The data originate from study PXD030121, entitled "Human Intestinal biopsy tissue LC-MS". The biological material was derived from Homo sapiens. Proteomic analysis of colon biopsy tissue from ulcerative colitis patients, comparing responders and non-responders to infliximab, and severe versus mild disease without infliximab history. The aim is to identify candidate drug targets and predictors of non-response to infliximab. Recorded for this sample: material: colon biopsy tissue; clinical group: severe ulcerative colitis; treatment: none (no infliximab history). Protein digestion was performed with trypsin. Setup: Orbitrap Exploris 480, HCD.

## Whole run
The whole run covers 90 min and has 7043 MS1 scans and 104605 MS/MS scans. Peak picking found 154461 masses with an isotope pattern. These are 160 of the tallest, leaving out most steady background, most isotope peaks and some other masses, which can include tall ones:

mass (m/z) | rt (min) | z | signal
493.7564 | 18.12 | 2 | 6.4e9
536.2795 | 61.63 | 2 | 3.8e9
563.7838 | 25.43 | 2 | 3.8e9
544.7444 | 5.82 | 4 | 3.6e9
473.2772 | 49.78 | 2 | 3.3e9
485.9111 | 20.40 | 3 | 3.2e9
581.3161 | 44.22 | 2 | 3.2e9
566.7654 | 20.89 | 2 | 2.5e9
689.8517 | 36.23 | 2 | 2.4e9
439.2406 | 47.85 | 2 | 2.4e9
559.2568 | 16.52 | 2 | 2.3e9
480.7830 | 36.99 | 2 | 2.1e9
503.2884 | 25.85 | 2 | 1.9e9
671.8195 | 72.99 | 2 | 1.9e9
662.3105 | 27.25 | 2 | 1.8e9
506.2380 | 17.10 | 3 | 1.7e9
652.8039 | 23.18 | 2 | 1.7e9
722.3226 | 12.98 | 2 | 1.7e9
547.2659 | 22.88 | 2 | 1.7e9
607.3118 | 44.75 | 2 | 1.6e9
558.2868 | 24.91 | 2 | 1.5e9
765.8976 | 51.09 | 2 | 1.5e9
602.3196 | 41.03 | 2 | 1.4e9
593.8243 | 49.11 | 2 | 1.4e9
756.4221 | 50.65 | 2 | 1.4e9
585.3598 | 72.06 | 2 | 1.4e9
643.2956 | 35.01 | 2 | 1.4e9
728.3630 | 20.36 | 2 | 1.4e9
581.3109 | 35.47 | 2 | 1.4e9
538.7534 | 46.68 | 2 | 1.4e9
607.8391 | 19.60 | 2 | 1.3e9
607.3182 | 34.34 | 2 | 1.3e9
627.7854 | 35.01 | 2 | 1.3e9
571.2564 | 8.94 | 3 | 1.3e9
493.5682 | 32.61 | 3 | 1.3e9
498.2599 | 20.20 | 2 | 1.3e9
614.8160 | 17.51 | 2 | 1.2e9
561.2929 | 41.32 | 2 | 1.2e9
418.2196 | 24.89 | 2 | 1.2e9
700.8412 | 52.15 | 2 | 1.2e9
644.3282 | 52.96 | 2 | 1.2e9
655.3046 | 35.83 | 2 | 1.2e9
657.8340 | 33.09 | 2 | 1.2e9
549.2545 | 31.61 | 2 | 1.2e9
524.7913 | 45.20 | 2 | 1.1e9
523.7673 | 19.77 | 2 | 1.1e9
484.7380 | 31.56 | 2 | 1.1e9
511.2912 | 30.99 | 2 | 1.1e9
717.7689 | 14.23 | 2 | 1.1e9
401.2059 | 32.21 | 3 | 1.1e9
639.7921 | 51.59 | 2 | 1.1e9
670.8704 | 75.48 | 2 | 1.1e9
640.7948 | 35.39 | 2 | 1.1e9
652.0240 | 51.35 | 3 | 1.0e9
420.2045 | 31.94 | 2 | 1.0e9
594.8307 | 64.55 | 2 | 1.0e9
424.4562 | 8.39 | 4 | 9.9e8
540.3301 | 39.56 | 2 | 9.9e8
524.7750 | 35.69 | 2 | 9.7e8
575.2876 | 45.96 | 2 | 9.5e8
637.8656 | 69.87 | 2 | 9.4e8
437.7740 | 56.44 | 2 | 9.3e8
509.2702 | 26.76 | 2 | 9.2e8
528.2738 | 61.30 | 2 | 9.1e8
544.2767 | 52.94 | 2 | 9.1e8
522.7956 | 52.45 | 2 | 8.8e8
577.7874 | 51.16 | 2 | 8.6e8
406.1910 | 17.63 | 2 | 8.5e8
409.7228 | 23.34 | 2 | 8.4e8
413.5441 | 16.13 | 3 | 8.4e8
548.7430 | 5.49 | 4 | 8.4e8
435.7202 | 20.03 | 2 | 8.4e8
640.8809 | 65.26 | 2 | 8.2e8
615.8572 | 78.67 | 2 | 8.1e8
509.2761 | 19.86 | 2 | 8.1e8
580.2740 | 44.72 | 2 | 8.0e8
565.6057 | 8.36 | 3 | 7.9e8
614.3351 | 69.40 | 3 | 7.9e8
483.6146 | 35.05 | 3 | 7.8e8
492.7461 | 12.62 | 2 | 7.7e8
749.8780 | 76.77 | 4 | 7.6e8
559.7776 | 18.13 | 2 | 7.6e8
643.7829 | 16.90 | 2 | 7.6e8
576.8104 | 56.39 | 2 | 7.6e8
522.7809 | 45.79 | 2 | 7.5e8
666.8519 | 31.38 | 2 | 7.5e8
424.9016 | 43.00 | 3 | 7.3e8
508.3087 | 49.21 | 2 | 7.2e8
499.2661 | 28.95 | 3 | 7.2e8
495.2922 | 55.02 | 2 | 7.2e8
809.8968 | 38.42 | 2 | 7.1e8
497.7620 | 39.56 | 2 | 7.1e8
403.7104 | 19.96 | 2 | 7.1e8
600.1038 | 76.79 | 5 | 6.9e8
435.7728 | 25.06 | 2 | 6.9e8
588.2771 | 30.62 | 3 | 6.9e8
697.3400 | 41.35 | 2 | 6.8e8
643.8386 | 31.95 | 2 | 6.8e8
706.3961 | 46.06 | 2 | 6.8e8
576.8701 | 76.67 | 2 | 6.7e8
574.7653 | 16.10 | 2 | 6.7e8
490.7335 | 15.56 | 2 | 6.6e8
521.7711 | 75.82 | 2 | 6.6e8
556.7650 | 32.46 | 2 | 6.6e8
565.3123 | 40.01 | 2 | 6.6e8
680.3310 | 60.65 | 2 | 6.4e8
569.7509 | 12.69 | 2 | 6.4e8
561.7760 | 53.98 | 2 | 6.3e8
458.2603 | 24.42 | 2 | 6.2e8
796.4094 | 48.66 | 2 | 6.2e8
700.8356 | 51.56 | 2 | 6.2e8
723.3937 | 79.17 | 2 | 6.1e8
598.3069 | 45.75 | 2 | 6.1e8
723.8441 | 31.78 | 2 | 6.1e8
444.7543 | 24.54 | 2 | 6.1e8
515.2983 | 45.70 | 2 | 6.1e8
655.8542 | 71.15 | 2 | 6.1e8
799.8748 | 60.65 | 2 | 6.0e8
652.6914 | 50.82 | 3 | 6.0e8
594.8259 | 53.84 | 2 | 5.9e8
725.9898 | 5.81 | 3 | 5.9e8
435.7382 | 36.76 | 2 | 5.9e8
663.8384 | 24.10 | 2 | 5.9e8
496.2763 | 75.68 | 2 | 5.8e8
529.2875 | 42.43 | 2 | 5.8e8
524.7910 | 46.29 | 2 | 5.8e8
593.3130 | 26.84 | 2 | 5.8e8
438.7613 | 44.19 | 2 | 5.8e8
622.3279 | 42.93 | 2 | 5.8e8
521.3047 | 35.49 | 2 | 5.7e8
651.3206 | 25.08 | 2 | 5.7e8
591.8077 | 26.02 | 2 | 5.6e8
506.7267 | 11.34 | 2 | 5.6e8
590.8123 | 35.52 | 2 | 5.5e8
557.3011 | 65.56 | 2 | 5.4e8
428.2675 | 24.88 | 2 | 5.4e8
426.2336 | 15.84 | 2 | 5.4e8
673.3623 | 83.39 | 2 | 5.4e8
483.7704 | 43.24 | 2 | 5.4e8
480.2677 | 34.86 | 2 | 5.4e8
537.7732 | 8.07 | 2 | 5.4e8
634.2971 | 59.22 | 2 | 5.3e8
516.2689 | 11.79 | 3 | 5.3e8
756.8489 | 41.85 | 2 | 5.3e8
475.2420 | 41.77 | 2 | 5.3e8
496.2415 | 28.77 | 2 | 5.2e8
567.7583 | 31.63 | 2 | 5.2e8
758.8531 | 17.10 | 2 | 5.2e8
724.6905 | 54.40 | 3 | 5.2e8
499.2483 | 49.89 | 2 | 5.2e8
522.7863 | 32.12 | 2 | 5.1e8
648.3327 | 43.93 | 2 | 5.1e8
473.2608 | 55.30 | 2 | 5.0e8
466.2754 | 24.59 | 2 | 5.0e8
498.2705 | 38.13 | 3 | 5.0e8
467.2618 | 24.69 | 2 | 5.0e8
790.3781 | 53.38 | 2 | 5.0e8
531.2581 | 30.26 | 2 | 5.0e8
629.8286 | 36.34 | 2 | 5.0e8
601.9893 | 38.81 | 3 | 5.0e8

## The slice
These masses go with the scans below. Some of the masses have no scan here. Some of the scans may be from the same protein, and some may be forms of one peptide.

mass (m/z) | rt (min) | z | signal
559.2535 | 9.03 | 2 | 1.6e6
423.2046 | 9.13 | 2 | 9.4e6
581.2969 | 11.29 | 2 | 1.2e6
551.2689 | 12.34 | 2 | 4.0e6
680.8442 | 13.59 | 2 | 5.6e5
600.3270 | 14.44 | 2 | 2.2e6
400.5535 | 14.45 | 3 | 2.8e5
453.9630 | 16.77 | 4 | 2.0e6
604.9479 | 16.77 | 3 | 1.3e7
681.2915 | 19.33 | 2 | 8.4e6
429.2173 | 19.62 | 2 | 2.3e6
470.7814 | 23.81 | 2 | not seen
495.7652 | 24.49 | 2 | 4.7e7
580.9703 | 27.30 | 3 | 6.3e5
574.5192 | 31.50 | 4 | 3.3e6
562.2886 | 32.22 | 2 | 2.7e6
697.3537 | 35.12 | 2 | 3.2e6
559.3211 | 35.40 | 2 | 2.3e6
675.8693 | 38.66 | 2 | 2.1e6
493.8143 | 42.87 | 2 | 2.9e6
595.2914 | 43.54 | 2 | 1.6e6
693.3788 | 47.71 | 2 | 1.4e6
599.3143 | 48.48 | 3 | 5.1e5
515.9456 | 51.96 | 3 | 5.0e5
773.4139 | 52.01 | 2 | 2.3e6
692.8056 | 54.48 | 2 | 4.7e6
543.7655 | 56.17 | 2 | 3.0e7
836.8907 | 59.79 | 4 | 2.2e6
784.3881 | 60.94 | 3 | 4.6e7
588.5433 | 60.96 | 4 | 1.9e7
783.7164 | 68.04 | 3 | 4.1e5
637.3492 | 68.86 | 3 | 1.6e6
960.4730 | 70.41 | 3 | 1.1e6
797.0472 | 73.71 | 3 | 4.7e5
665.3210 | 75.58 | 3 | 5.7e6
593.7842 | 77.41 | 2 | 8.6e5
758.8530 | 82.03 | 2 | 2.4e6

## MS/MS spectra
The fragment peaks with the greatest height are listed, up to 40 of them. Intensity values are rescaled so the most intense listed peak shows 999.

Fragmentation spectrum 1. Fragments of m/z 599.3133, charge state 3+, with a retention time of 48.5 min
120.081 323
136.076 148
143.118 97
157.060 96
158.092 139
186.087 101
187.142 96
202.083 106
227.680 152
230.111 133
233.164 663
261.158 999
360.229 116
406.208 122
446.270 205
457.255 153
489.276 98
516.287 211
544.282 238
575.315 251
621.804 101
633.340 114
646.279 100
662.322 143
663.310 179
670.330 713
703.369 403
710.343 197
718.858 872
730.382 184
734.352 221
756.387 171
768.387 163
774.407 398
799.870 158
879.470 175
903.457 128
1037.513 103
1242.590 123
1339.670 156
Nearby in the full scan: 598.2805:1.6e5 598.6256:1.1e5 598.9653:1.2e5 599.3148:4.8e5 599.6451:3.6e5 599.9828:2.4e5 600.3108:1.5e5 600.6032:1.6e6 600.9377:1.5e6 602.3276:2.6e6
Candidate sequences:
1. FLVPPPNQEAQEAVTR: very high
Protein: Plectin (PLEC, Q15149)
Fragment ions: 120.081 is immonium F; 158.092 is y1-NH3; 233.164 is a2; 261.158 is b2; 360.229 is b3; 406.208 is int PPPN; 446.270 is y4; 575.315 is y5; 621.804 is y11 2+; 663.310 is int PPPNQE; 670.330 is y12 2+; 703.369 is y6; 710.343 is y13-NH3 2+; 718.858 is y13 2+; 756.387 is y7-H2O; 768.387 is y14 2+; 774.407 is y7; 903.457 is y8; 1242.590 is y11; 1339.670 is y12

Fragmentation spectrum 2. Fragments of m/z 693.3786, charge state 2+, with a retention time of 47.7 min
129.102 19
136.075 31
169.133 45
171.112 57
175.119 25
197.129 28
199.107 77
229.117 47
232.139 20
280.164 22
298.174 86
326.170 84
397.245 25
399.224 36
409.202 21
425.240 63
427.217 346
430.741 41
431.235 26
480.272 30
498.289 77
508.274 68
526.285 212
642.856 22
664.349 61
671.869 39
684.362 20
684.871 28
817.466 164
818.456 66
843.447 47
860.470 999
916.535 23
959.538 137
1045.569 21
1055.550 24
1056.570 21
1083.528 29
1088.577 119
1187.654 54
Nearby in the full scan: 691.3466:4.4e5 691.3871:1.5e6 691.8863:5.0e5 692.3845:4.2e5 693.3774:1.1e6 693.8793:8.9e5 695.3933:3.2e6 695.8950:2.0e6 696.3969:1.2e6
Candidate sequences:
1. TPVEVPVGGFK[Carbamyl]GR: moderate
Protein: Plectin (PLEC, Q15149), if the peptide is right
Fragment ions: 169.133 is int PV-CO; 171.112 is a2; 175.119 is y1; 197.129 is int PV; 199.107 is b2; 229.117 is int VE; 232.139 is y2; 280.164 is b3-H2O; 298.174 is b3; 326.170 is int PVE; 399.224 is a4; 409.202 is b4-H2O; 425.240 is int PVEV; 427.217 is b4; 430.741 is y8 2+; 480.272 is y9 2+; 498.289 is a5; 508.274 is b5-H2O; 526.285 is b5; 642.856 is y12 2+; 664.349 is y6; 684.871 is prec-NH3 2+; 843.447 is y8-NH3; 860.470 is y8; 959.538 is y9; 1088.577 is y10; 1187.654 is y11

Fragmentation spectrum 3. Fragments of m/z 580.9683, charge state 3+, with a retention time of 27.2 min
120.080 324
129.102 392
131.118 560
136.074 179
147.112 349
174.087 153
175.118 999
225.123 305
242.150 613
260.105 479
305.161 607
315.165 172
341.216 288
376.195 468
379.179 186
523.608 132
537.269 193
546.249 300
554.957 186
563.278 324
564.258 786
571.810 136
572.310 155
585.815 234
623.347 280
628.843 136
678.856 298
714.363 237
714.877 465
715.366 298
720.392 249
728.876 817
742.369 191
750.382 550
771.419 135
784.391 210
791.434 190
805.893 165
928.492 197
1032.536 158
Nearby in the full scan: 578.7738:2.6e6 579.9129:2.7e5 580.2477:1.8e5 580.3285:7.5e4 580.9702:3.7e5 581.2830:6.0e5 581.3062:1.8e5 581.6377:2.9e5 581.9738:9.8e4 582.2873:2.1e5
Candidate sequences:
1. LQAEEK[Carbamyl]AHAFAVQQK: high
Protein: Plectin (PLEC, Q15149)
Fragment ions: 120.080 is immonium F; 129.102 is y1-H2O; 147.112 is y1; 225.123 is b2-NH3; 242.150 is b2; 585.815 is y10 2+; 714.877 is y12 2+; 720.392 is y6; 742.369 is b6; 750.382 is y13 2+; 791.434 is y7; 805.893 is y14-NH3 2+; 928.492 is y8

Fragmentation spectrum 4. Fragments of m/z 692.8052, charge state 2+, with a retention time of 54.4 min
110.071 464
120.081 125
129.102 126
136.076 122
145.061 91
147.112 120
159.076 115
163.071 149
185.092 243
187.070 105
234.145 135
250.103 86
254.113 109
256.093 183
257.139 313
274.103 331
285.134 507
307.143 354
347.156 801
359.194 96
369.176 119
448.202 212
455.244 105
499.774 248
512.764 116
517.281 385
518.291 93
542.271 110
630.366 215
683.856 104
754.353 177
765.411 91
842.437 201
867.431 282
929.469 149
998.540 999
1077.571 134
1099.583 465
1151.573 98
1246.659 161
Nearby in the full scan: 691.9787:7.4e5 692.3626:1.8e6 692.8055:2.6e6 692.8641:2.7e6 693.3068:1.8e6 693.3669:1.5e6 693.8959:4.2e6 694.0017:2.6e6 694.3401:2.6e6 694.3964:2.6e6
Candidate sequences:
1. DASGATFTWTPSSG: high
Protein: Immunoglobulin alpha-2 heavy chain (P0DOX2) (or a close relative)
Fragment ions: 120.081 is immonium F; 145.061 is y2-H2O; 159.076 is a2; 163.071 is y2; 187.070 is b2; 250.103 is y3; 256.093 is b3-H2O; 274.103 is b3; 347.156 is y4; 448.202 is y5

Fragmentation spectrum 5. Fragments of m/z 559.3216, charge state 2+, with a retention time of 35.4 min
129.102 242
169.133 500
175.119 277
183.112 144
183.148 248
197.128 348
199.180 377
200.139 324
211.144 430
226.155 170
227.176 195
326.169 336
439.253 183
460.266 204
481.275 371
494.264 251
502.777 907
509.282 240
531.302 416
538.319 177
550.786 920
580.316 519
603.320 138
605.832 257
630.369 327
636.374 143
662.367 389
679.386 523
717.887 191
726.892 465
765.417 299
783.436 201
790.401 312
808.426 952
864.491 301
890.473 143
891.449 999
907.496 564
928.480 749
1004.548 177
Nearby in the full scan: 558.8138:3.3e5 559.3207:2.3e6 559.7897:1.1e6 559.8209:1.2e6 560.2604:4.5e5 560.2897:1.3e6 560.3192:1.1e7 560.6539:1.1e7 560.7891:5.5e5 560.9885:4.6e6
Candidate sequences:
1. LPVEVAYK[Carbamyl]R: high
Protein: Plectin (PLEC, Q15149)
Fragment ions: 169.133 is int PV-CO; 175.119 is y1; 183.148 is a2; 197.128 is int PV; 211.144 is b2; 326.169 is int PVE; 439.253 is b4; 494.264 is y8-NH3 2+; 502.777 is y8 2+; 509.282 is y3; 538.319 is b5; 580.316 is y4; 662.367 is y5-NH3; 679.386 is y5; 808.426 is y6; 890.473 is y7-NH3; 907.496 is y7; 1004.548 is y8

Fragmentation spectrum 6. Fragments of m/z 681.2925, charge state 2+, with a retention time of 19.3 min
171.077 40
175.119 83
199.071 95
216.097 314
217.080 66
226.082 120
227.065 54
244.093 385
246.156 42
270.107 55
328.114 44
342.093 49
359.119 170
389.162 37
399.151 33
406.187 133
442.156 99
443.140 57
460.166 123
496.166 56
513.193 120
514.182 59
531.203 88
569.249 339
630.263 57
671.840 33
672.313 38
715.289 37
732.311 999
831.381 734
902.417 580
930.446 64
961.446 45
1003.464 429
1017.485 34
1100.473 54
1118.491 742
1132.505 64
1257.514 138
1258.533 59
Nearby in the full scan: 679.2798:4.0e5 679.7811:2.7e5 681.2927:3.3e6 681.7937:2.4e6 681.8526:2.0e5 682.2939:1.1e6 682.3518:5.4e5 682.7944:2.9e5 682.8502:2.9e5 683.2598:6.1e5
Candidate sequences:
1. [Carbamyl]-AEDTAVYYC[Carbamidomethyl]AR: low
Protein: Immunoglobulin alpha-2 heavy chain (P0DOX2) (or a close relative), if the peptide is right
Fragment ions: 175.119 is y1; 199.071 is int DT-H2O; 216.097 is a2; 217.080 is int DT; 226.082 is b2-H2O; 244.093 is b2; 246.156 is y2; 359.119 is b3; 389.162 is y3-NH3; 406.187 is y3; 442.156 is b4-H2O; 460.166 is b4; 513.193 is b5-H2O; 531.203 is b5; 569.249 is y4; 715.289 is y5-NH3; 732.311 is y5; 831.381 is y6; 902.417 is y7; 1003.464 is y8; 1100.473 is y9-H2O; 1118.491 is y9

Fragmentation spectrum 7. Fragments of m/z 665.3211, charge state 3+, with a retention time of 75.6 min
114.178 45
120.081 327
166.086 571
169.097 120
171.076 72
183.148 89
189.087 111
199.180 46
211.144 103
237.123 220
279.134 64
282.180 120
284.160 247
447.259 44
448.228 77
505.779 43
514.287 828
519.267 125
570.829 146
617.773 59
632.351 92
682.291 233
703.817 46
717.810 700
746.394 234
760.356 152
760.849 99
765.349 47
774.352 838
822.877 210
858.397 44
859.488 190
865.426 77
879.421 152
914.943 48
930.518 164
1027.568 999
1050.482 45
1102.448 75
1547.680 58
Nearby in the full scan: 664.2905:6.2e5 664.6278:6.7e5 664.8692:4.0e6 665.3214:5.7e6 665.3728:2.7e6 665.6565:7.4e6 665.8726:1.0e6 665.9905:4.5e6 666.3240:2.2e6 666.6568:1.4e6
Candidate sequences:
1. KGETFSC[Carbamidomethyl]MVGHEALPLAF: high
Protein: Immunoglobulin alpha-2 heavy chain (P0DOX2) (or a close relative)
Fragment ions: 120.081 is immonium F; 166.086 is y1; 169.097 is b2-NH3; 183.148 is int LP-CO; 211.144 is int LP; 237.123 is y2; 282.180 is int ALP; 447.259 is y4; 617.773 is b11 2+; 682.291 is b12 2+; 717.810 is b13 2+; 765.349 is b14-H2O 2+; 774.352 is b14 2+; 822.877 is b15 2+; 879.421 is b16 2+; 914.943 is b17 2+

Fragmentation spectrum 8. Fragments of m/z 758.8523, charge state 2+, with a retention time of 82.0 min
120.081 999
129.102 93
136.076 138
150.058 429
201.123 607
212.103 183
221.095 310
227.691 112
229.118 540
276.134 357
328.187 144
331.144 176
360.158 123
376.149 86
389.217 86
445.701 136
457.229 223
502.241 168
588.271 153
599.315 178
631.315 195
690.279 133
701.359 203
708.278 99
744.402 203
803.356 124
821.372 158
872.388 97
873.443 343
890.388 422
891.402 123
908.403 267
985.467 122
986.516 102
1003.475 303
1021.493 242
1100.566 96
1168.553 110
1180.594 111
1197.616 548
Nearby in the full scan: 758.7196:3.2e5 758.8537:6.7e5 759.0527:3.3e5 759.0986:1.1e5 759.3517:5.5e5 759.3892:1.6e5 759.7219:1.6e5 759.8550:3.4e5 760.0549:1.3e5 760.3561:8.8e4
Candidate sequences:
1. DPYSGSTISLFQAM: very high
Protein: Plectin (PLEC, Q15149)
Fragment ions: 120.081 is immonium F; 136.076 is immonium Y; 150.058 is y1; 201.123 is int IS; 221.095 is y2; 276.134 is int FQ; 331.144 is y3-H2O; 376.149 is b3; 389.217 is int LFQ; 690.279 is b7-H2O; 708.278 is b7; 803.356 is b8-H2O; 821.372 is b8; 890.388 is b9-H2O; 908.403 is b9; 1003.475 is b10-H2O; 1021.493 is b10; 1168.553 is b11

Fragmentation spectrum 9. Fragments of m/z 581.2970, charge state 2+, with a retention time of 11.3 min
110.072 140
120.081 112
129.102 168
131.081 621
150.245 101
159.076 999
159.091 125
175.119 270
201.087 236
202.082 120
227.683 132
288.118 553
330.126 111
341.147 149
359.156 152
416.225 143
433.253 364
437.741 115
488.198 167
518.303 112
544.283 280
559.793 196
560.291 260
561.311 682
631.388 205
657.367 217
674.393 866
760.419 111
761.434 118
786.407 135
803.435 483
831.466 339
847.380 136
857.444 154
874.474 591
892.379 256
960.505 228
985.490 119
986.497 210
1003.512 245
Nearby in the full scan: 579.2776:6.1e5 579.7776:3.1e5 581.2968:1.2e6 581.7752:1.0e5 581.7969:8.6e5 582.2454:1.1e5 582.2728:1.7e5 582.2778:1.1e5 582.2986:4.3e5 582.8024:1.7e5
Candidate sequences:
1. SAEAELQSK[Carbamyl]R: high
Protein: Plectin (PLEC, Q15149)
Fragment ions: 131.081 is a2; 159.076 is b2; 175.119 is y1; 201.087 is int AE; 288.118 is b3; 341.147 is b4-H2O; 359.156 is b4; 416.225 is y3-NH3; 433.253 is y3; 437.741 is y7 2+; 488.198 is b5; 544.283 is y4-NH3; 561.311 is y4; 657.367 is y5-NH3; 674.393 is y5; 786.407 is y6-NH3; 803.435 is y6; 857.444 is y7-NH3; 874.474 is y7; 986.497 is y8-NH3; 1003.512 is y8

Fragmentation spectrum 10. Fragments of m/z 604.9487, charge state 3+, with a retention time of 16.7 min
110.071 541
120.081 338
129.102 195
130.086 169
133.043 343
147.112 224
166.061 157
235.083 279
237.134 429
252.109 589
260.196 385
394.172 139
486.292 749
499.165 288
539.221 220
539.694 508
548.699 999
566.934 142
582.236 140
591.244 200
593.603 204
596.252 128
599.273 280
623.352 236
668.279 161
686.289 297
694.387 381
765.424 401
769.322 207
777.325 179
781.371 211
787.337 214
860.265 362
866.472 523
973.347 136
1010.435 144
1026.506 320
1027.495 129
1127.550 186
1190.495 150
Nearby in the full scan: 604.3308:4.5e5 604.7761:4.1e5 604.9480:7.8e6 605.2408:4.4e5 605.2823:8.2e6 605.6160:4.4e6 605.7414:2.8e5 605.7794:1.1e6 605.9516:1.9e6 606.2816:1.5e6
Candidate sequences:
1. NHGETFTC[Carbamidomethyl]TAAHPELK: very high
Protein: Immunoglobulin alpha-2 heavy chain (P0DOX2) (or a close relative)
Fragment ions: 110.071 is immonium H; 120.081 is immonium F; 129.102 is y1-H2O; 130.086 is y1-NH3; 133.043 is immonium C(cam); 147.112 is y1; 235.083 is b2-NH3; 252.109 is b2; 260.196 is y2; 394.172 is b7 2+; 486.292 is y4; 539.221 is b5; 566.934 is y15 3+; 599.273 is prec-NH3 3+; 623.352 is y5; 668.279 is b6-H2O; 686.289 is b6; 694.387 is y6; 765.424 is y7; 769.322 is b7-H2O; 777.325 is b14 2+; 781.371 is y14 2+; 787.337 is b7; 866.472 is y8; 1026.506 is y9; 1127.550 is y10; 1190.495 is b11

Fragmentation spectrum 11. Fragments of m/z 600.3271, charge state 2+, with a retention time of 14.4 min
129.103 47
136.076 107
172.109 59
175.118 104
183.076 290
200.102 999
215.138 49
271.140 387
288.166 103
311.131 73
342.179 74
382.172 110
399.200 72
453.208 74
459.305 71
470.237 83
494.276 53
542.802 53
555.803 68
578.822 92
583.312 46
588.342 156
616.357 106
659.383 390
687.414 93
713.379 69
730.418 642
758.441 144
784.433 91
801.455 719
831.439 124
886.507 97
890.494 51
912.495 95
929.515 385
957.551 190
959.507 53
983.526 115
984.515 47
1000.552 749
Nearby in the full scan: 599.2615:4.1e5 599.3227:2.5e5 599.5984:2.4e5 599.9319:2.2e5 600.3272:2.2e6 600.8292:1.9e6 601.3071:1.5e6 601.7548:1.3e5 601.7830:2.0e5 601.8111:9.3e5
Candidate sequences:
1. AQAQAAAEK[Carbamyl]LR: high
Protein: Plectin (PLEC, Q15149)
Fragment ions: 172.109 is a2; 175.118 is y1; 183.076 is b2-NH3; 200.102 is b2; 271.140 is b3; 342.179 is int AQAA; 382.172 is b4-NH3; 399.200 is b4; 453.208 is b5-NH3; 459.305 is y3; 470.237 is b5; 555.803 is y10-H2O 2+; 588.342 is y4; 659.383 is y5; 730.418 is y6; 784.433 is y7-NH3; 801.455 is y7; 912.495 is y8-NH3; 929.515 is y8; 983.526 is y9-NH3; 1000.552 is y9

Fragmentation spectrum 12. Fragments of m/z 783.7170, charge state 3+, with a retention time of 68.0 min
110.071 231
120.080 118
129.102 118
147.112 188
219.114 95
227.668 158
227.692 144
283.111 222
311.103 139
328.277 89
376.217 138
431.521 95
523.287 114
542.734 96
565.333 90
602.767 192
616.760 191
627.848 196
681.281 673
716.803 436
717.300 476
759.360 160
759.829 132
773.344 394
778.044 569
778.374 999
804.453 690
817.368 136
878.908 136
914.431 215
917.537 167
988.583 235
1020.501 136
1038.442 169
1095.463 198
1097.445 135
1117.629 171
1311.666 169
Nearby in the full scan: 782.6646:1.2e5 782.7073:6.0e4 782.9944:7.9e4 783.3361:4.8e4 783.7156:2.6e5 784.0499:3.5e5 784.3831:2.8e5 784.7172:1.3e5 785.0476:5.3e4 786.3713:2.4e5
Candidate sequences:
1. KGET[Dehydrated]FSC[Carbamidomethyl]M[Oxidation]VGHEALPLAFTQK: very low
2. KGETFS[Dehydrated]C[Carbamidomethyl]M[Oxidation]VGHEALPLAFTQK: very low
3. KGE[Dehydrated]TFSC[Carbamidomethyl]M[Oxidation]VGHEALPLAFTQK: very low
Protein: Immunoglobulin alpha-2 heavy chain (P0DOX2) (or a close relative), if the peptide is right
Fragment ions (top candidate): 110.071 is immonium H; 120.080 is immonium F; 129.102 is y1-H2O; 147.112 is y1; 219.114 is int AF; 376.217 is y3; 523.287 is y4; 616.760 is b11 2+; 627.848 is y11 2+; 681.281 is b12 2+; 716.803 is b13 2+; 717.300 is b13 2+ iso1; 773.344 is b14 2+; 778.044 is prec-NH3 3+; 778.374 is prec-NH3 3+ iso1; 804.453 is y7; 917.537 is y8; 988.583 is y9; 1038.442 is b9; 1095.463 is b10; 1117.629 is y10

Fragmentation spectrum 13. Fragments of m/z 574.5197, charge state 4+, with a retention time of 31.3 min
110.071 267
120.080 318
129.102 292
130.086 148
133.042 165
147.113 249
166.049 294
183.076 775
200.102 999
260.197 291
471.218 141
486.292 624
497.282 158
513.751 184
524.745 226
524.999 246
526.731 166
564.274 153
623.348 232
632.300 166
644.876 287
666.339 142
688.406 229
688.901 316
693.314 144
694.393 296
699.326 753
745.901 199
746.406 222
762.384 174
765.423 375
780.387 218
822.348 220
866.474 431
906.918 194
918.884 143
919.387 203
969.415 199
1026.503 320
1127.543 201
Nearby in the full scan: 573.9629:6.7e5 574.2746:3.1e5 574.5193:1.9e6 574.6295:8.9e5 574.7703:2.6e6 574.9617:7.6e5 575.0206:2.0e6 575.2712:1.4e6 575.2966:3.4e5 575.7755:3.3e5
Against scan 10, this peptide measures about 482.23 Da heavier. Shared peaks include scan 10's y2, y4, y5, y6, y7, y8, y9 and y10.
Candidate sequences:
1. AQPWNHGETFTC[Carbamidomethyl]TAAHPELK: very high
Protein: Immunoglobulin alpha-2 heavy chain (P0DOX2) (or a close relative)
Fragment ions: 110.071 is immonium H; 120.080 is immonium F; 129.102 is y1-H2O; 130.086 is y1-NH3; 133.042 is immonium C(cam); 147.113 is y1; 183.076 is b2-NH3; 200.102 is b2; 260.197 is y2; 486.292 is y4; 513.751 is y9 2+; 524.745 is y18 4+; 524.999 is y18 4+ iso1; 564.274 is y10 2+; 623.348 is y5; 694.393 is y6; 699.326 is y18 3+; 765.423 is y7; 866.474 is y8; 906.918 is y16 2+; 1026.503 is y9; 1127.543 is y10

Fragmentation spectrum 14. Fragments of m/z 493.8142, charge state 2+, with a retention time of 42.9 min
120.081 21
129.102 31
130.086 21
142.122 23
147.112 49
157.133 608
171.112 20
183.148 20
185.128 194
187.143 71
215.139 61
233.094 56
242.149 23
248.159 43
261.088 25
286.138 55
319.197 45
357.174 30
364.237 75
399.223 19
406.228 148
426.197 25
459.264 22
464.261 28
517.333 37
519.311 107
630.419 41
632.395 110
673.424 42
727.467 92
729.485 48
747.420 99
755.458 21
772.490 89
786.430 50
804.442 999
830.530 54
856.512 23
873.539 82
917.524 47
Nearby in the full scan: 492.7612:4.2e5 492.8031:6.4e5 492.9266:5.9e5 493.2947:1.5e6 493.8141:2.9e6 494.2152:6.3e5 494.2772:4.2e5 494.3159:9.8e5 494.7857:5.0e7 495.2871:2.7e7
Candidate sequences:
1. ITVEK[Carbamyl]IIK: low
Protein: Plectin (PLEC, Q15149), if the peptide is right
Fragment ions: 129.102 is y1-H2O; 130.086 is y1-NH3; 147.112 is y1; 187.143 is a2; 215.139 is b2; 673.424 is y5; 755.458 is y6-NH3; 772.490 is y6; 856.512 is y7-NH3; 873.539 is y7

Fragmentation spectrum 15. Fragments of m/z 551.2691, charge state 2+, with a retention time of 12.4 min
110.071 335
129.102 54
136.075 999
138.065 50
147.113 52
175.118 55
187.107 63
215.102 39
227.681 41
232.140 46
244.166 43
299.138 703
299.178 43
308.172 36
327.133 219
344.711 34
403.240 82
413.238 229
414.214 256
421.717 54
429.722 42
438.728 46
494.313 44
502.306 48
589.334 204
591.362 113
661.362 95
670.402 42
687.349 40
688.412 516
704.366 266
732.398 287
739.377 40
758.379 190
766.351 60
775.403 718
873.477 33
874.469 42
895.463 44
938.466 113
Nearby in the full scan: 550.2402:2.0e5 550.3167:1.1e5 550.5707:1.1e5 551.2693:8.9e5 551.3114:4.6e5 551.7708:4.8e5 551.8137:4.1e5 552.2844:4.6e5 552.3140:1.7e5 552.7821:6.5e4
Candidate sequences:
1. YYADSVK[Carbamyl]GR: high
Protein: Immunoglobulin alpha-2 heavy chain (P0DOX2) (or a close relative)
Fragment ions: 136.075 is immonium Y; 175.118 is y1; 187.107 is int SV; 232.140 is y2; 299.138 is a2; 327.133 is b2; 403.240 is y3; 502.306 is y4; 589.334 is y5; 704.366 is y6; 758.379 is y7-NH3; 775.403 is y7; 938.466 is y8

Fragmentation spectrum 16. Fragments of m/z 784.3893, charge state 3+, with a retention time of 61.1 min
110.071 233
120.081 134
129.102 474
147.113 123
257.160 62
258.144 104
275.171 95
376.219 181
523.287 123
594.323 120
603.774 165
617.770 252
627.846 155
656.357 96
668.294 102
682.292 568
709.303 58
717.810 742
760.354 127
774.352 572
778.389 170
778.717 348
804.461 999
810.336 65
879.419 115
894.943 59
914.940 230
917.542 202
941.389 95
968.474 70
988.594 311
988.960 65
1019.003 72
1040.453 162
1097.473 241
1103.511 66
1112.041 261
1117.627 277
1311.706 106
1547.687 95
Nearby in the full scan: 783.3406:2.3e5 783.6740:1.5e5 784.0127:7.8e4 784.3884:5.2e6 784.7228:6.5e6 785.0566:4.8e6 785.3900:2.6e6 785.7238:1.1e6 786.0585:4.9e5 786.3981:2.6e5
Relative to scan 7, the neutral mass is about 357.20 Da heavier. The peaks in common include scan 7's b11 2+, b12 2+, b13 2+, b14 2+, b16 2+ and b17 2+. Shifted by that mass: scan 7's y1 to 523.287 (y4 here), y2 to 594.323 (y5 here), y4 to 804.461 (y7 here).
Candidate sequences:
1. KGETFSC[Carbamidomethyl]MVGHEALPLAFTQK: very high
Protein: Immunoglobulin alpha-2 heavy chain (P0DOX2) (or a close relative)
Fragment ions: 110.071 is immonium H; 120.081 is immonium F; 129.102 is y1-H2O; 147.113 is y1; 257.160 is y2-H2O; 258.144 is y2-NH3; 275.171 is y2; 376.219 is y3; 523.287 is y4; 594.323 is y5; 617.770 is b11 2+; 627.846 is y11 2+; 656.357 is y12 2+; 682.292 is b12 2+; 709.303 is b13-NH3 2+; 717.810 is b13 2+; 774.352 is b14 2+; 778.389 is prec-H2O 3+; 778.717 is prec-NH3 3+; 804.461 is y7; 810.336 is b7; 879.419 is b16 2+; 894.943 is y16 2+; 914.940 is b17 2+; 917.542 is y8; 941.389 is b8; 968.474 is y17 2+; 1019.003 is y18 2+; 1040.453 is b9; 1097.473 is b10; 1103.511 is y20-NH3 2+; 1112.041 is y20 2+; 1117.627 is y10; 1311.706 is y12; 1547.687 is b14

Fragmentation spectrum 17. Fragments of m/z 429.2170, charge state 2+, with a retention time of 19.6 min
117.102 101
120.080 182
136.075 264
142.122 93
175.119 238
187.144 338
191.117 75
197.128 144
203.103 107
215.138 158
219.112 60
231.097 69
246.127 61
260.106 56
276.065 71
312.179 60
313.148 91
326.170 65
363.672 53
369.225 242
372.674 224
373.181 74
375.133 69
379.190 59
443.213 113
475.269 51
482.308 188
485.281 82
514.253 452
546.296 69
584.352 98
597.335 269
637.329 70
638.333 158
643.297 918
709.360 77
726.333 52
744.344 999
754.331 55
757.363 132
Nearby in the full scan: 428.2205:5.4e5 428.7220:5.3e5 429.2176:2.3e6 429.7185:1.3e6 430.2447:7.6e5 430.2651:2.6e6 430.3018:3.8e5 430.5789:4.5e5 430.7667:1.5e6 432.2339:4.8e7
Candidate sequences:
1. ITEAMHR: very high
Protein: Plectin (PLEC, Q15149)
Fragment ions: 175.119 is y1; 187.144 is a2; 197.128 is b2-H2O; 203.103 is int TE-CO; 215.138 is b2; 231.097 is int TE; 312.179 is y2; 313.148 is y5-H2O 2+; 326.170 is b3-H2O; 363.672 is y6-H2O 2+; 372.674 is y6 2+; 443.213 is y3; 514.253 is y4; 643.297 is y5; 726.333 is y6-H2O; 744.344 is y6

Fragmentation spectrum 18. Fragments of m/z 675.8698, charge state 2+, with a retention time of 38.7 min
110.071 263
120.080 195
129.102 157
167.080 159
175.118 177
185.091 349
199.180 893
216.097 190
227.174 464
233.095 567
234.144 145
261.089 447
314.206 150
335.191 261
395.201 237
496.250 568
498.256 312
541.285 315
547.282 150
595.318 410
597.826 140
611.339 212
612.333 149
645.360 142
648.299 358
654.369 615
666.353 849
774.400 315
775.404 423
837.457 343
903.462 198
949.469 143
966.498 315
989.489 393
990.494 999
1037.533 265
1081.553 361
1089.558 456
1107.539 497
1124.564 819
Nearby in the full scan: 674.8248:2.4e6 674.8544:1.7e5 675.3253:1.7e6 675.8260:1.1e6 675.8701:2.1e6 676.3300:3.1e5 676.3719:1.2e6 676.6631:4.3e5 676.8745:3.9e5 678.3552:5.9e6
Candidate sequences:
1. LLSAEK[Carbamyl]AVTGYR: high
Protein: Plectin (PLEC, Q15149)
Fragment ions: 175.118 is y1; 199.180 is a2; 227.174 is b2; 314.206 is b3; 395.201 is y3; 496.250 is y4; 595.318 is y5; 666.353 is y6; 837.457 is y7; 949.469 is y8-NH3; 966.498 is y8; 1037.533 is y9; 1107.539 is y10-NH3; 1124.564 is y10

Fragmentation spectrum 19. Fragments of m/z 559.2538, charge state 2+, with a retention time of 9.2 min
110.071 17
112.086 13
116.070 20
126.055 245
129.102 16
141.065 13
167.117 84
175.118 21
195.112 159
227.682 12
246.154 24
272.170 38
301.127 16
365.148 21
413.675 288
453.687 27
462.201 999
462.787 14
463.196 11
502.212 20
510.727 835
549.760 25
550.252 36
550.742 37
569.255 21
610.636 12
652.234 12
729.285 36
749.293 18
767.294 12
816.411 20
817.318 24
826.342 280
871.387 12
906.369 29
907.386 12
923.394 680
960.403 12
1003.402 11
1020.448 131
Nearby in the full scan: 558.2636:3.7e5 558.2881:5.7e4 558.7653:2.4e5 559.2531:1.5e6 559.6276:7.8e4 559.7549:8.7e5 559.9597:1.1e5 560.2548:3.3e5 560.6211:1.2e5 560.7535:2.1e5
Candidate sequences:
1. PPPPC[Carbamidomethyl]C[Carbamidomethyl]HPR: very high
Protein: Immunoglobulin alpha-2 heavy chain (P0DOX2) (or a close relative)
Fragment ions: 110.071 is immonium H; 112.086 is immonium R-NH3; 167.117 is a2; 175.118 is y1; 195.112 is b2; 272.170 is y2; 365.148 is y5 2+; 413.675 is y6 2+; 453.687 is y7-NH3 2+; 462.201 is y7 2+; 463.196 is b8-H2O 2+; 502.212 is y8-NH3 2+; 510.727 is y8 2+; 550.252 is prec-H2O 2+; 550.742 is prec-NH3 2+; 569.255 is y4; 652.234 is int PPC[Carbamidomethyl]C[Carbamidomethyl]H; 729.285 is y5; 826.342 is y6; 906.369 is y7-NH3; 923.394 is y7; 1020.448 is y8

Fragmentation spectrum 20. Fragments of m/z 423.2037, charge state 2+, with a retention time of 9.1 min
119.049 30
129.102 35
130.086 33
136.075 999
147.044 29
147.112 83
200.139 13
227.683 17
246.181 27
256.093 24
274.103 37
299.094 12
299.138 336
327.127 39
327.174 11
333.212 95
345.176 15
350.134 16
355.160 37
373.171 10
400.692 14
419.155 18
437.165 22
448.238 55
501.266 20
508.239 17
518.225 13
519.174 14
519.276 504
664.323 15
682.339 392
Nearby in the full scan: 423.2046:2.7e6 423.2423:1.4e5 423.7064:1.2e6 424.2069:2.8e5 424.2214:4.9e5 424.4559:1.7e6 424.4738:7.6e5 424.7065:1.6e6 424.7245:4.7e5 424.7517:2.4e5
Relative to scan 15, this peptide measures about 256.13 Da lighter. Shifted by that mass: that scan's y3 to 147.112 (y1 here), y4 to 246.181 (y2 here), y5 to 333.212 (y3 here), y6 to 448.238 (y4 here), y7 to 519.276 (y5 here).
Candidate sequences:
1. YYADSVK: very high
Protein: Immunoglobulin alpha-2 heavy chain (P0DOX2) (or a close relative)
Fragment ions: 129.102 is y1-H2O; 130.086 is y1-NH3; 136.075 is immonium Y; 147.112 is y1; 246.181 is y2; 256.093 is int ADS-H2O; 274.103 is int ADS; 299.138 is a2; 333.212 is y3; 350.134 is int YAD; 373.171 is int ADSV; 437.165 is int YADS; 448.238 is y4; 501.266 is y5-H2O; 519.276 is y5; 664.323 is y6-H2O; 682.339 is y6

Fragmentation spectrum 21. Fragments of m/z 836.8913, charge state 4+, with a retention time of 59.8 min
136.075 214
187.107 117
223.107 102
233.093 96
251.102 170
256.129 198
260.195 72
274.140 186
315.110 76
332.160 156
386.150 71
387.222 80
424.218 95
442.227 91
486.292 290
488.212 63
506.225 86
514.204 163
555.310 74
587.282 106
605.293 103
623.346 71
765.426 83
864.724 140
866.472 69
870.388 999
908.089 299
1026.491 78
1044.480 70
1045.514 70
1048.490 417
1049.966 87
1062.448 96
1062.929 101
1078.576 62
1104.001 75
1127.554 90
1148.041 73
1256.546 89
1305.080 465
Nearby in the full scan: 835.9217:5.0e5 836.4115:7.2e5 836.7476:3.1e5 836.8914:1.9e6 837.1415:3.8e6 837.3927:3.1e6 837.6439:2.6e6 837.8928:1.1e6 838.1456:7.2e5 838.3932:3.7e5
Relative to scan 13, this peptide measures about 1049.49 Da heavier. Shared peaks include scan 13's y2, y4, y5, y7, y8, y9 and y10.
Candidate sequences:
1. YSVSSVLPGC[Carbamidomethyl]AQPWNHGETFTC[Carbamidomethyl]TAAHPELK: high
Protein: Immunoglobulin alpha-2 heavy chain (P0DOX2) (or a close relative)
Fragment ions: 136.075 is immonium Y; 187.107 is int SV; 223.107 is a2; 233.093 is b2-H2O; 251.102 is b2; 256.129 is int SVS-H2O; 260.195 is y2; 274.140 is int SVS; 315.110 is int PGC[Carbamidomethyl]; 332.160 is b3-H2O; 386.150 is int PGC[Carbamidomethyl]A; 387.222 is int SSVL; 486.292 is y4; 506.225 is b5-H2O; 514.204 is int PGC[Carbamidomethyl]AQ; 605.293 is b6-H2O; 623.346 is y5; 765.426 is y7; 866.472 is y8; 870.388 is y23 3+; 908.089 is y24 3+; 1026.491 is y9; 1048.490 is y18 2+; 1104.001 is y19-NH3 2+; 1127.554 is y10; 1148.041 is y20 2+; 1256.546 is y22 2+; 1305.080 is y23 2+

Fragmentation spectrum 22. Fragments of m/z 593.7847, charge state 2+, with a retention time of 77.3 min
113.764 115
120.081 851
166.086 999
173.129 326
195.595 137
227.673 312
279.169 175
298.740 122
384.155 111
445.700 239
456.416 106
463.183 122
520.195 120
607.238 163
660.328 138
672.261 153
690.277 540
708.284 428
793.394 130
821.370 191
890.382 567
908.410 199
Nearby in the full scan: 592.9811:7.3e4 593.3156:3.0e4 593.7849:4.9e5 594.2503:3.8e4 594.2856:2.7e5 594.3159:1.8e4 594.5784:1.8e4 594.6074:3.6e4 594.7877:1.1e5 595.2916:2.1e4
Against scan 8, this peptide measures about 330.14 Da lighter. Recurring here: that scan's b7, b8 and b9.
Candidate sequences:
1. DPYSGSTISLF: very high
Protein: Plectin (PLEC, Q15149)
Fragment ions: 120.081 is immonium F; 166.086 is y1; 279.169 is y2; 463.183 is b4; 520.195 is b5; 607.238 is b6; 690.277 is b7-H2O; 708.284 is b7; 821.370 is b8; 890.382 is b9-H2O; 908.410 is b9

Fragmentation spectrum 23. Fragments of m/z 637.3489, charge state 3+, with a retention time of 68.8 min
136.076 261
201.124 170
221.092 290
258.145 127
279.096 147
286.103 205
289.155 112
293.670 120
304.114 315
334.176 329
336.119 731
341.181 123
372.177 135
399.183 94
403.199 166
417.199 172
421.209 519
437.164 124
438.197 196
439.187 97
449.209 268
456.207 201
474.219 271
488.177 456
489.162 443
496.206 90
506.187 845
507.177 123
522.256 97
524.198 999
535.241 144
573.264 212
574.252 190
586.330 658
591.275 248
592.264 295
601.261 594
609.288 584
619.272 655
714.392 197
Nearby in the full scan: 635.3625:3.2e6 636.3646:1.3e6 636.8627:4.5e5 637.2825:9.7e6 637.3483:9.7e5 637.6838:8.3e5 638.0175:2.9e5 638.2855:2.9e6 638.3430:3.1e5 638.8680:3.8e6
Candidate sequences:
1. EVQLVETGGGLIQPGGSLR: low
Protein: Immunoglobulin alpha-2 heavy chain (P0DOX2) (or a close relative), if the peptide is right
Fragment ions: 201.124 is a2; 293.670 is y6 2+; 586.330 is y6; 714.392 is y7

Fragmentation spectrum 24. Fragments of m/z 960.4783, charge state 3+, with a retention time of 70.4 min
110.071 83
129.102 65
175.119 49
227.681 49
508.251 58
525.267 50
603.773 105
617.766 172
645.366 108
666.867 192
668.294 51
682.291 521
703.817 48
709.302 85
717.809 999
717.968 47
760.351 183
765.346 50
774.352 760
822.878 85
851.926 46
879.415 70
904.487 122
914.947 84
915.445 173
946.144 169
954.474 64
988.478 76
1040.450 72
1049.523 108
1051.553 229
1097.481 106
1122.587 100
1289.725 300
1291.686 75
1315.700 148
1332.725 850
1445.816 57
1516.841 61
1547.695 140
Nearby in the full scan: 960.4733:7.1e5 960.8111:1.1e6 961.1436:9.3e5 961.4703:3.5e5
Candidate sequences:
1. KGETFSC[Carbamidomethyl]MVGHEALPLAFTQK[Carbamyl]TIDR: very low
Protein: Immunoglobulin alpha-2 heavy chain (P0DOX2) (or a close relative), if the peptide is right
Fragment ions: 110.071 is immonium H; 175.119 is y1; 617.766 is b11 2+; 666.867 is y11 2+; 682.291 is b12 2+; 709.302 is b13-NH3 2+; 717.809 is b13 2+; 765.346 is b14-H2O 2+; 774.352 is b14 2+; 822.878 is b15 2+; 879.415 is b16 2+; 904.487 is y7; 914.947 is b17 2+; 915.445 is b17 2+ iso1; 954.474 is prec-H2O 3+; 988.478 is b18 2+; 1040.450 is b9; 1051.553 is y8; 1097.481 is b10; 1122.587 is y9; 1315.700 is y11-NH3; 1332.725 is y11; 1445.816 is y12; 1516.841 is y13; 1547.695 is b14

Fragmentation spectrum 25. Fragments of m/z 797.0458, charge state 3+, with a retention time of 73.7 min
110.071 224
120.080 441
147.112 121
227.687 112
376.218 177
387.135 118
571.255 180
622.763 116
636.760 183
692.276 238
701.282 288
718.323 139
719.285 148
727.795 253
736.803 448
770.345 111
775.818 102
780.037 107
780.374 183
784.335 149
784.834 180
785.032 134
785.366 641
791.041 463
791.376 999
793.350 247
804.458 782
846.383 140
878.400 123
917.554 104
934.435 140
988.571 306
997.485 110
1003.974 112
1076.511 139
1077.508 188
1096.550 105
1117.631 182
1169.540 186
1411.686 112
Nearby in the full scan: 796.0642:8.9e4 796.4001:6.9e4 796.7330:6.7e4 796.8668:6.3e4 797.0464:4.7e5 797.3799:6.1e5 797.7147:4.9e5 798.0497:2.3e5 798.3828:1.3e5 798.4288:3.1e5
Candidate sequences:
1. KGETFSC[Carbamidomethyl]M[Oxidation]VGHEALPLAFTQK with a sodium ion in place of a proton (+21.982 Da); the site is not settled: low
Protein: Immunoglobulin alpha-2 heavy chain (P0DOX2) (or a close relative), if the peptide is right
Fragment ions: 110.071 is immonium H; 120.080 is immonium F; 147.112 is y1; 376.218 is y3; 636.760 is b11 2+; 692.276 is b12-H2O 2+; 701.282 is b12 2+; 727.795 is b13-H2O 2+; 736.803 is b13 2+; 784.335 is b14-H2O 2+; 784.834 is b14-NH3 2+; 791.041 is prec-H2O 3+; 791.376 is prec-NH3 3+; 793.350 is b14 2+; 804.458 is y7; 917.554 is y8; 988.571 is y9; 1117.631 is y10

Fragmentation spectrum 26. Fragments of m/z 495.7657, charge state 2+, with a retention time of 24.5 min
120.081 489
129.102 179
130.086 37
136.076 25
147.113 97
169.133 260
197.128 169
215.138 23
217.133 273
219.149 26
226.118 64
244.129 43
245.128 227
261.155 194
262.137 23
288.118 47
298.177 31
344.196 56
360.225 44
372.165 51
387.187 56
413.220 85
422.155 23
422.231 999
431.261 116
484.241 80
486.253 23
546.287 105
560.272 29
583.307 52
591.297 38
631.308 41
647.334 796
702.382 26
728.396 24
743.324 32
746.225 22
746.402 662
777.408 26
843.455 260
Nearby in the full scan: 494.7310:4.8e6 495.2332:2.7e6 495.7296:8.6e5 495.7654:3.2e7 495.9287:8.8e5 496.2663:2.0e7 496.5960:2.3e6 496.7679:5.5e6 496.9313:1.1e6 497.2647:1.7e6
Candidate sequences:
1. FPVTDAVNK: very high
Protein: Plectin (PLEC, Q15149)
Fragment ions: 120.081 is immonium F; 129.102 is y1-H2O; 130.086 is y1-NH3; 147.113 is y1; 169.133 is int PV-CO; 197.128 is int PV; 217.133 is a2; 244.129 is y2-NH3; 245.128 is b2; 261.155 is y2; 288.118 is int TDA; 298.177 is int PVT; 344.196 is b3; 360.225 is y3; 387.187 is int VTDA; 422.231 is y8 2+; 431.261 is y4; 484.241 is int PVTDA; 546.287 is y5; 560.272 is b5; 583.307 is int PVTDAV; 631.308 is b6; 647.334 is y6; 728.396 is y7-H2O; 746.402 is y7; 843.455 is y8

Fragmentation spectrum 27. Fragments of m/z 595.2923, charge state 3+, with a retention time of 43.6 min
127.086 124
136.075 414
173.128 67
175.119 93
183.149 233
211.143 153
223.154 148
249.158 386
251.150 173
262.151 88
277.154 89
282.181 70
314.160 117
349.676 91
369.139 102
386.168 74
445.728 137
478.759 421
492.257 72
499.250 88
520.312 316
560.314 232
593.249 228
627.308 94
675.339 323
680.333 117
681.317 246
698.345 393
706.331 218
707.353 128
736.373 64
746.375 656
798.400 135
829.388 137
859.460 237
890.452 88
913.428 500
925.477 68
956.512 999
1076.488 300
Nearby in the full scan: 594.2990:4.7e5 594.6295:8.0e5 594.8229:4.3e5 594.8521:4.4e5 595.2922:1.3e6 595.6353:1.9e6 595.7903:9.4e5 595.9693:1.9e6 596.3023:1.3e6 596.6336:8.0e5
Candidate sequences:
1. [Gln->pyro-Glu]-QEQIQAM[Oxidation]PLADSQAVR: very high
Protein: Plectin (PLEC, Q15149)
Fragment ions: 175.119 is y1; 183.149 is int PL-CO; 211.143 is int PL; 282.181 is int PLA; 369.139 is b3; 478.759 is y9 2+; 499.250 is int EQIQ; 560.314 is y5; 593.249 is b5-NH3; 675.339 is y6; 681.317 is b6; 746.375 is y7; 859.460 is y8; 956.512 is y9
Further peaks fit a co-eluting peptide: IYDYDPLYK, 2+, precursor 595.29. Ions: 277.154 is b2; 520.312 is y4; 798.400 is y6; 913.428 is y7; 1076.488 is y8

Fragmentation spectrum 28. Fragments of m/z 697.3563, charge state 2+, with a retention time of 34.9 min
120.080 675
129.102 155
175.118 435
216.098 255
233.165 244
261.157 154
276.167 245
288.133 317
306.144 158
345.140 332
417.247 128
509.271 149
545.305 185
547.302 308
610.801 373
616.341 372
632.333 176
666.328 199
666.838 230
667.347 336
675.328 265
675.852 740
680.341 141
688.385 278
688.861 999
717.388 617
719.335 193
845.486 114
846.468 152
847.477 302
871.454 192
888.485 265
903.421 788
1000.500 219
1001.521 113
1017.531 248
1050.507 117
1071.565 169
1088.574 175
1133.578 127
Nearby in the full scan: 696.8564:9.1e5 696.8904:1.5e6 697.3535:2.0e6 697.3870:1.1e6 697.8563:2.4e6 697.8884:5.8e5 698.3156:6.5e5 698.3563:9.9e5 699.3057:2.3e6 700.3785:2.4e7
Candidate sequences:
1. ASFAEK[Carbamyl]TAQLER: high
Protein: Plectin (PLEC, Q15149)
Fragment ions: 120.080 is immonium F; 175.118 is y1; 288.133 is b3-H2O; 306.144 is b3; 417.247 is y3; 509.271 is y8 2+; 545.305 is y4; 616.341 is y5; 717.388 is y6; 871.454 is y7-NH3; 888.485 is y7; 1000.500 is y8-NH3; 1017.531 is y8; 1088.574 is y9

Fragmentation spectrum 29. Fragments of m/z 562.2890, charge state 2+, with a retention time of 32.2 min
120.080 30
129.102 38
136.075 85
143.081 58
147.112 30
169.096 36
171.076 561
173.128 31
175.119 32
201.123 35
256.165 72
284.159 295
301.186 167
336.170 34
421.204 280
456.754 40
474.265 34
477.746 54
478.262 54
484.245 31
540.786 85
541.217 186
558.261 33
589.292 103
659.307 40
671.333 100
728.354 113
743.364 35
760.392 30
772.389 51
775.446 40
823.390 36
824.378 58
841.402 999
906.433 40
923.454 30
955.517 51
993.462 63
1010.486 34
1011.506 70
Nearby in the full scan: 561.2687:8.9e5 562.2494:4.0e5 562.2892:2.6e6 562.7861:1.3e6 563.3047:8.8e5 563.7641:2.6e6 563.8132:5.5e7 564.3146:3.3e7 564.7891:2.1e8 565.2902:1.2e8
Candidate sequences:
1. ISYK[Carbamyl]DALDR: low
Protein: Plectin (PLEC, Q15149), if the peptide is right
Fragment ions: 136.075 is immonium Y; 173.128 is a2; 175.119 is y1; 201.123 is b2; 474.265 is y4; 589.292 is y5; 743.364 is y6-NH3; 760.392 is y6; 906.433 is y7-NH3; 923.454 is y7; 993.462 is y8-NH3; 1010.486 is y8

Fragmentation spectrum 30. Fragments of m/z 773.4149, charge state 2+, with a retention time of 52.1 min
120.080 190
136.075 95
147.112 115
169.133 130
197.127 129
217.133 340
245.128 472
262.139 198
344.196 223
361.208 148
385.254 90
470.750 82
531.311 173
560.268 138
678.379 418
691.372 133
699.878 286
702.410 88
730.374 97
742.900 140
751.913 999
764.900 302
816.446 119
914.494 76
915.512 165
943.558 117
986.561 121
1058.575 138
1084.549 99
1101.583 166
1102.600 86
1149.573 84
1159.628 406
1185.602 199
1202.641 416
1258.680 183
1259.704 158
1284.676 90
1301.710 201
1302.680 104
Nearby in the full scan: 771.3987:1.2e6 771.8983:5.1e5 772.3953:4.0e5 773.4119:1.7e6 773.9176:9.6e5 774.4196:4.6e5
Compared with scan 26, this peptide measures about 555.30 Da heavier. Shared peaks include that scan's b2, b3, b5 and y1. Moved by the same mass: scan 26's y2 to 816.446 (y7 here), y3 to 915.512 (y8 here), y4 to 986.561 (y9 here), y5 to 1101.583 (y10 here), y6 to 1202.641 (y11 here).
Candidate sequences:
1. FPVTDAVNK[Carbamyl]GLVDK: high
Protein: Plectin (PLEC, Q15149)
Fragment ions: 120.080 is immonium F; 147.112 is y1; 169.133 is int PV-CO; 197.127 is int PV; 217.133 is a2; 245.128 is b2; 262.139 is y2; 344.196 is b3; 361.208 is y3; 531.311 is y5; 560.268 is b5; 691.372 is y13-NH3 2+; 699.878 is y13 2+; 702.410 is y6; 730.374 is b7; 764.900 is prec-NH3 2+; 816.446 is y7; 915.512 is y8; 986.561 is y9; 1084.549 is y10-NH3; 1101.583 is y10; 1185.602 is y11-NH3; 1202.641 is y11; 1284.676 is b12; 1301.710 is y12

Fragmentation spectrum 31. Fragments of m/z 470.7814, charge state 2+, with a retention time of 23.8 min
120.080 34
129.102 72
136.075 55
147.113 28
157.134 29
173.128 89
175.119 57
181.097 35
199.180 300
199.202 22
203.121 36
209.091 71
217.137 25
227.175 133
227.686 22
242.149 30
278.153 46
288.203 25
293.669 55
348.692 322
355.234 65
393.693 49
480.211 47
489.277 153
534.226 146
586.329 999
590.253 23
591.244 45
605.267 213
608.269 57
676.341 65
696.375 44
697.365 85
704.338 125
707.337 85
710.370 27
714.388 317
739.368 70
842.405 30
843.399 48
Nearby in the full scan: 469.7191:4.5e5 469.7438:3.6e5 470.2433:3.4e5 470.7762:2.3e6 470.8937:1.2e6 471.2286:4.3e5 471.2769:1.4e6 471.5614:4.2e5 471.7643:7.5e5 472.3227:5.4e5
Candidate sequences:
1. LIQPGGSLR: very high
Protein: Immunoglobulin alpha-2 heavy chain (P0DOX2) (or a close relative)
Fragment ions: 175.119 is y1; 199.180 is a2; 227.175 is b2; 242.149 is int IQ; 288.203 is y2; 293.669 is y6 2+; 348.692 is y7-H2O 2+; 355.234 is b3; 489.277 is y5; 586.329 is y6; 696.375 is y7-H2O; 697.365 is y7-NH3; 714.388 is y7

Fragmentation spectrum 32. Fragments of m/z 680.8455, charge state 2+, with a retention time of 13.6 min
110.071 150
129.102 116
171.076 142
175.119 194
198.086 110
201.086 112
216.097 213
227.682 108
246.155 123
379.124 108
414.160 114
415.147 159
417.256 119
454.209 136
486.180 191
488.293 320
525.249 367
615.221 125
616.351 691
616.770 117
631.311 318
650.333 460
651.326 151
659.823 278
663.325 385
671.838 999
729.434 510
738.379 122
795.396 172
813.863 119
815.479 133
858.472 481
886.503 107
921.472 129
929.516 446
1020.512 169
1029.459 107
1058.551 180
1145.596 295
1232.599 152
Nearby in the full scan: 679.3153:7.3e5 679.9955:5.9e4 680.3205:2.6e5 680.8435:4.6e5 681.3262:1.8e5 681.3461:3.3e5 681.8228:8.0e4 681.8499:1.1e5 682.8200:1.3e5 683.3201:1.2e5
Candidate sequences:
1. QSSEAEIQAK[Carbamyl]AR: high
Protein: Plectin (PLEC, Q15149)
Fragment ions: 175.119 is y1; 198.086 is b2-H2O; 201.086 is int EA; 216.097 is b2; 246.155 is y2; 414.160 is b4-H2O; 415.147 is b4-NH3; 417.256 is y3; 486.180 is b5-NH3; 488.293 is y4; 615.221 is b6-NH3; 616.351 is y5; 671.838 is prec-H2O 2+; 729.434 is y6; 858.472 is y7; 929.516 is y8; 1058.551 is y9; 1145.596 is y10

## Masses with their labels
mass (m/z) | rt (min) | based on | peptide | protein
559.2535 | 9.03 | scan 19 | PPPPC[Carbamidomethyl]C[Carbamidomethyl]HPR | Immunoglobulin alpha-2 heavy chain (P0DOX2) (or a close relative)
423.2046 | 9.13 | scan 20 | YYADSVK | Immunoglobulin alpha-2 heavy chain (P0DOX2) (or a close relative)
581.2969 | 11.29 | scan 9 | SAEAELQSK[Carbamyl]R | PLEC
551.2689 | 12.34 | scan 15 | YYADSVK[Carbamyl]GR | Immunoglobulin alpha-2 heavy chain (P0DOX2) (or a close relative)
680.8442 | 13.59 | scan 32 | QSSEAEIQAK[Carbamyl]AR | PLEC
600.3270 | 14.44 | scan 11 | AQAQAAAEK[Carbamyl]LR | PLEC
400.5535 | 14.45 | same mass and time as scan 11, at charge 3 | AQAQAAAEK[Carbamyl]LR | PLEC
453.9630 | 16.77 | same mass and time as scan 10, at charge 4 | NHGETFTC[Carbamidomethyl]TAAHPELK | Immunoglobulin alpha-2 heavy chain (P0DOX2) (or a close relative)
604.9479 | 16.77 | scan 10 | NHGETFTC[Carbamidomethyl]TAAHPELK | Immunoglobulin alpha-2 heavy chain (P0DOX2) (or a close relative)
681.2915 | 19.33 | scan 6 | [Carbamyl]-AEDTAVYYC[Carbamidomethyl]AR (uncertain) | Immunoglobulin alpha-2 heavy chain (P0DOX2) (or a close relative), if the peptide is right
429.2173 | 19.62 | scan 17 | ITEAMHR | PLEC
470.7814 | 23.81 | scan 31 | LIQPGGSLR | Immunoglobulin alpha-2 heavy chain (P0DOX2) (or a close relative)
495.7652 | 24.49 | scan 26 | FPVTDAVNK | PLEC
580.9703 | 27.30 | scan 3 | LQAEEK[Carbamyl]AHAFAVQQK | PLEC
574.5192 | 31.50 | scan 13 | AQPWNHGETFTC[Carbamidomethyl]TAAHPELK | Immunoglobulin alpha-2 heavy chain (P0DOX2) (or a close relative)
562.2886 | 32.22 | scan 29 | ISYK[Carbamyl]DALDR (only a guess) | PLEC, if the peptide is right
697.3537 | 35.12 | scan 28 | ASFAEK[Carbamyl]TAQLER | PLEC
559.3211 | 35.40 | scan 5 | LPVEVAYK[Carbamyl]R | PLEC
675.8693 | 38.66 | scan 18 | LLSAEK[Carbamyl]AVTGYR | PLEC
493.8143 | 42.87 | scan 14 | ITVEK[Carbamyl]IIK (only a guess) | PLEC, if the peptide is right
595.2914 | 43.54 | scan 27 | [Gln->pyro-Glu]-QEQIQAM[Oxidation]PLADSQAVR | PLEC
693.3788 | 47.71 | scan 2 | TPVEVPVGGFK[Carbamyl]GR (uncertain) | PLEC, if the peptide is right
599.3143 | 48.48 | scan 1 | FLVPPPNQEAQEAVTR | PLEC
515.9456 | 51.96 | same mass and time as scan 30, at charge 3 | FPVTDAVNK[Carbamyl]GLVDK | PLEC
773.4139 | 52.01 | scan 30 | FPVTDAVNK[Carbamyl]GLVDK | PLEC
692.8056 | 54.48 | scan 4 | DASGATFTWTPSSG | Immunoglobulin alpha-2 heavy chain (P0DOX2) (or a close relative)
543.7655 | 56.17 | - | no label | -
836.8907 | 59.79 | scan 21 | YSVSSVLPGC[Carbamidomethyl]AQPWNHGETFTC[Carbamidomethyl]TAAHPELK | Immunoglobulin alpha-2 heavy chain (P0DOX2) (or a close relative)
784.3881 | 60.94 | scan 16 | KGETFSC[Carbamidomethyl]MVGHEALPLAFTQK | Immunoglobulin alpha-2 heavy chain (P0DOX2) (or a close relative)
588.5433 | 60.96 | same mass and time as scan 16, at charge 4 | KGETFSC[Carbamidomethyl]MVGHEALPLAFTQK | Immunoglobulin alpha-2 heavy chain (P0DOX2) (or a close relative)
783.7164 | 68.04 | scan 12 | KGET[Dehydrated]FSC[Carbamidomethyl]M[Oxidation]VGHEALPLAFTQK (only a guess) | Immunoglobulin alpha-2 heavy chain (P0DOX2) (or a close relative), if the peptide is right
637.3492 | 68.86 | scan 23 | EVQLVETGGGLIQPGGSLR (uncertain) | Immunoglobulin alpha-2 heavy chain (P0DOX2) (or a close relative), if the peptide is right
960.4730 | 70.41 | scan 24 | KGETFSC[Carbamidomethyl]MVGHEALPLAFTQK[Carbamyl]TIDR (only a guess) | Immunoglobulin alpha-2 heavy chain (P0DOX2) (or a close relative), if the peptide is right
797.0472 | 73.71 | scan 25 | KGETFSC[Carbamidomethyl]M[Oxidation]VGHEALPLAFTQK and a sodium ion in place of a proton (+21.982 Da), position not fixed by the fragments (only a guess) | Immunoglobulin alpha-2 heavy chain (P0DOX2) (or a close relative), if the peptide is right
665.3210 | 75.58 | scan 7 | KGETFSC[Carbamidomethyl]MVGHEALPLAF | Immunoglobulin alpha-2 heavy chain (P0DOX2) (or a close relative)
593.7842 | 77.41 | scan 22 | DPYSGSTISLF | PLEC
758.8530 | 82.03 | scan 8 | DPYSGSTISLFQAM | PLEC

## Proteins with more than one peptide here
- Scans 1, 3, 5, 8, 9, 11, 17, 18, 22, 26, 27, 28, 30 and 32: 14 peptides of Plectin (PLEC, Q15149). These scans cover residues 993-1008, 1367-1382, 1564-1575, 1710-1731, 2184-2198, 2266-2276, 3232-3243, 3575-3588, 4198-4206, 4431-4437 and 4467-4480 of its 4684 residues. Scans 2, 14 and 29 may belong here too.
- Scans 4, 7, 10, 13, 15, 16, 19, 20, 21 and 31: 10 peptides of Immunoglobulin alpha-2 heavy chain (P0DOX2). These scans cover residues 11-19, 58-66, 220-228, 256-269, 285-314 and 409-429 of its 455 residues. Each could also come from a close relative. Scans 6, 12, 23, 24 and 25 may belong here too.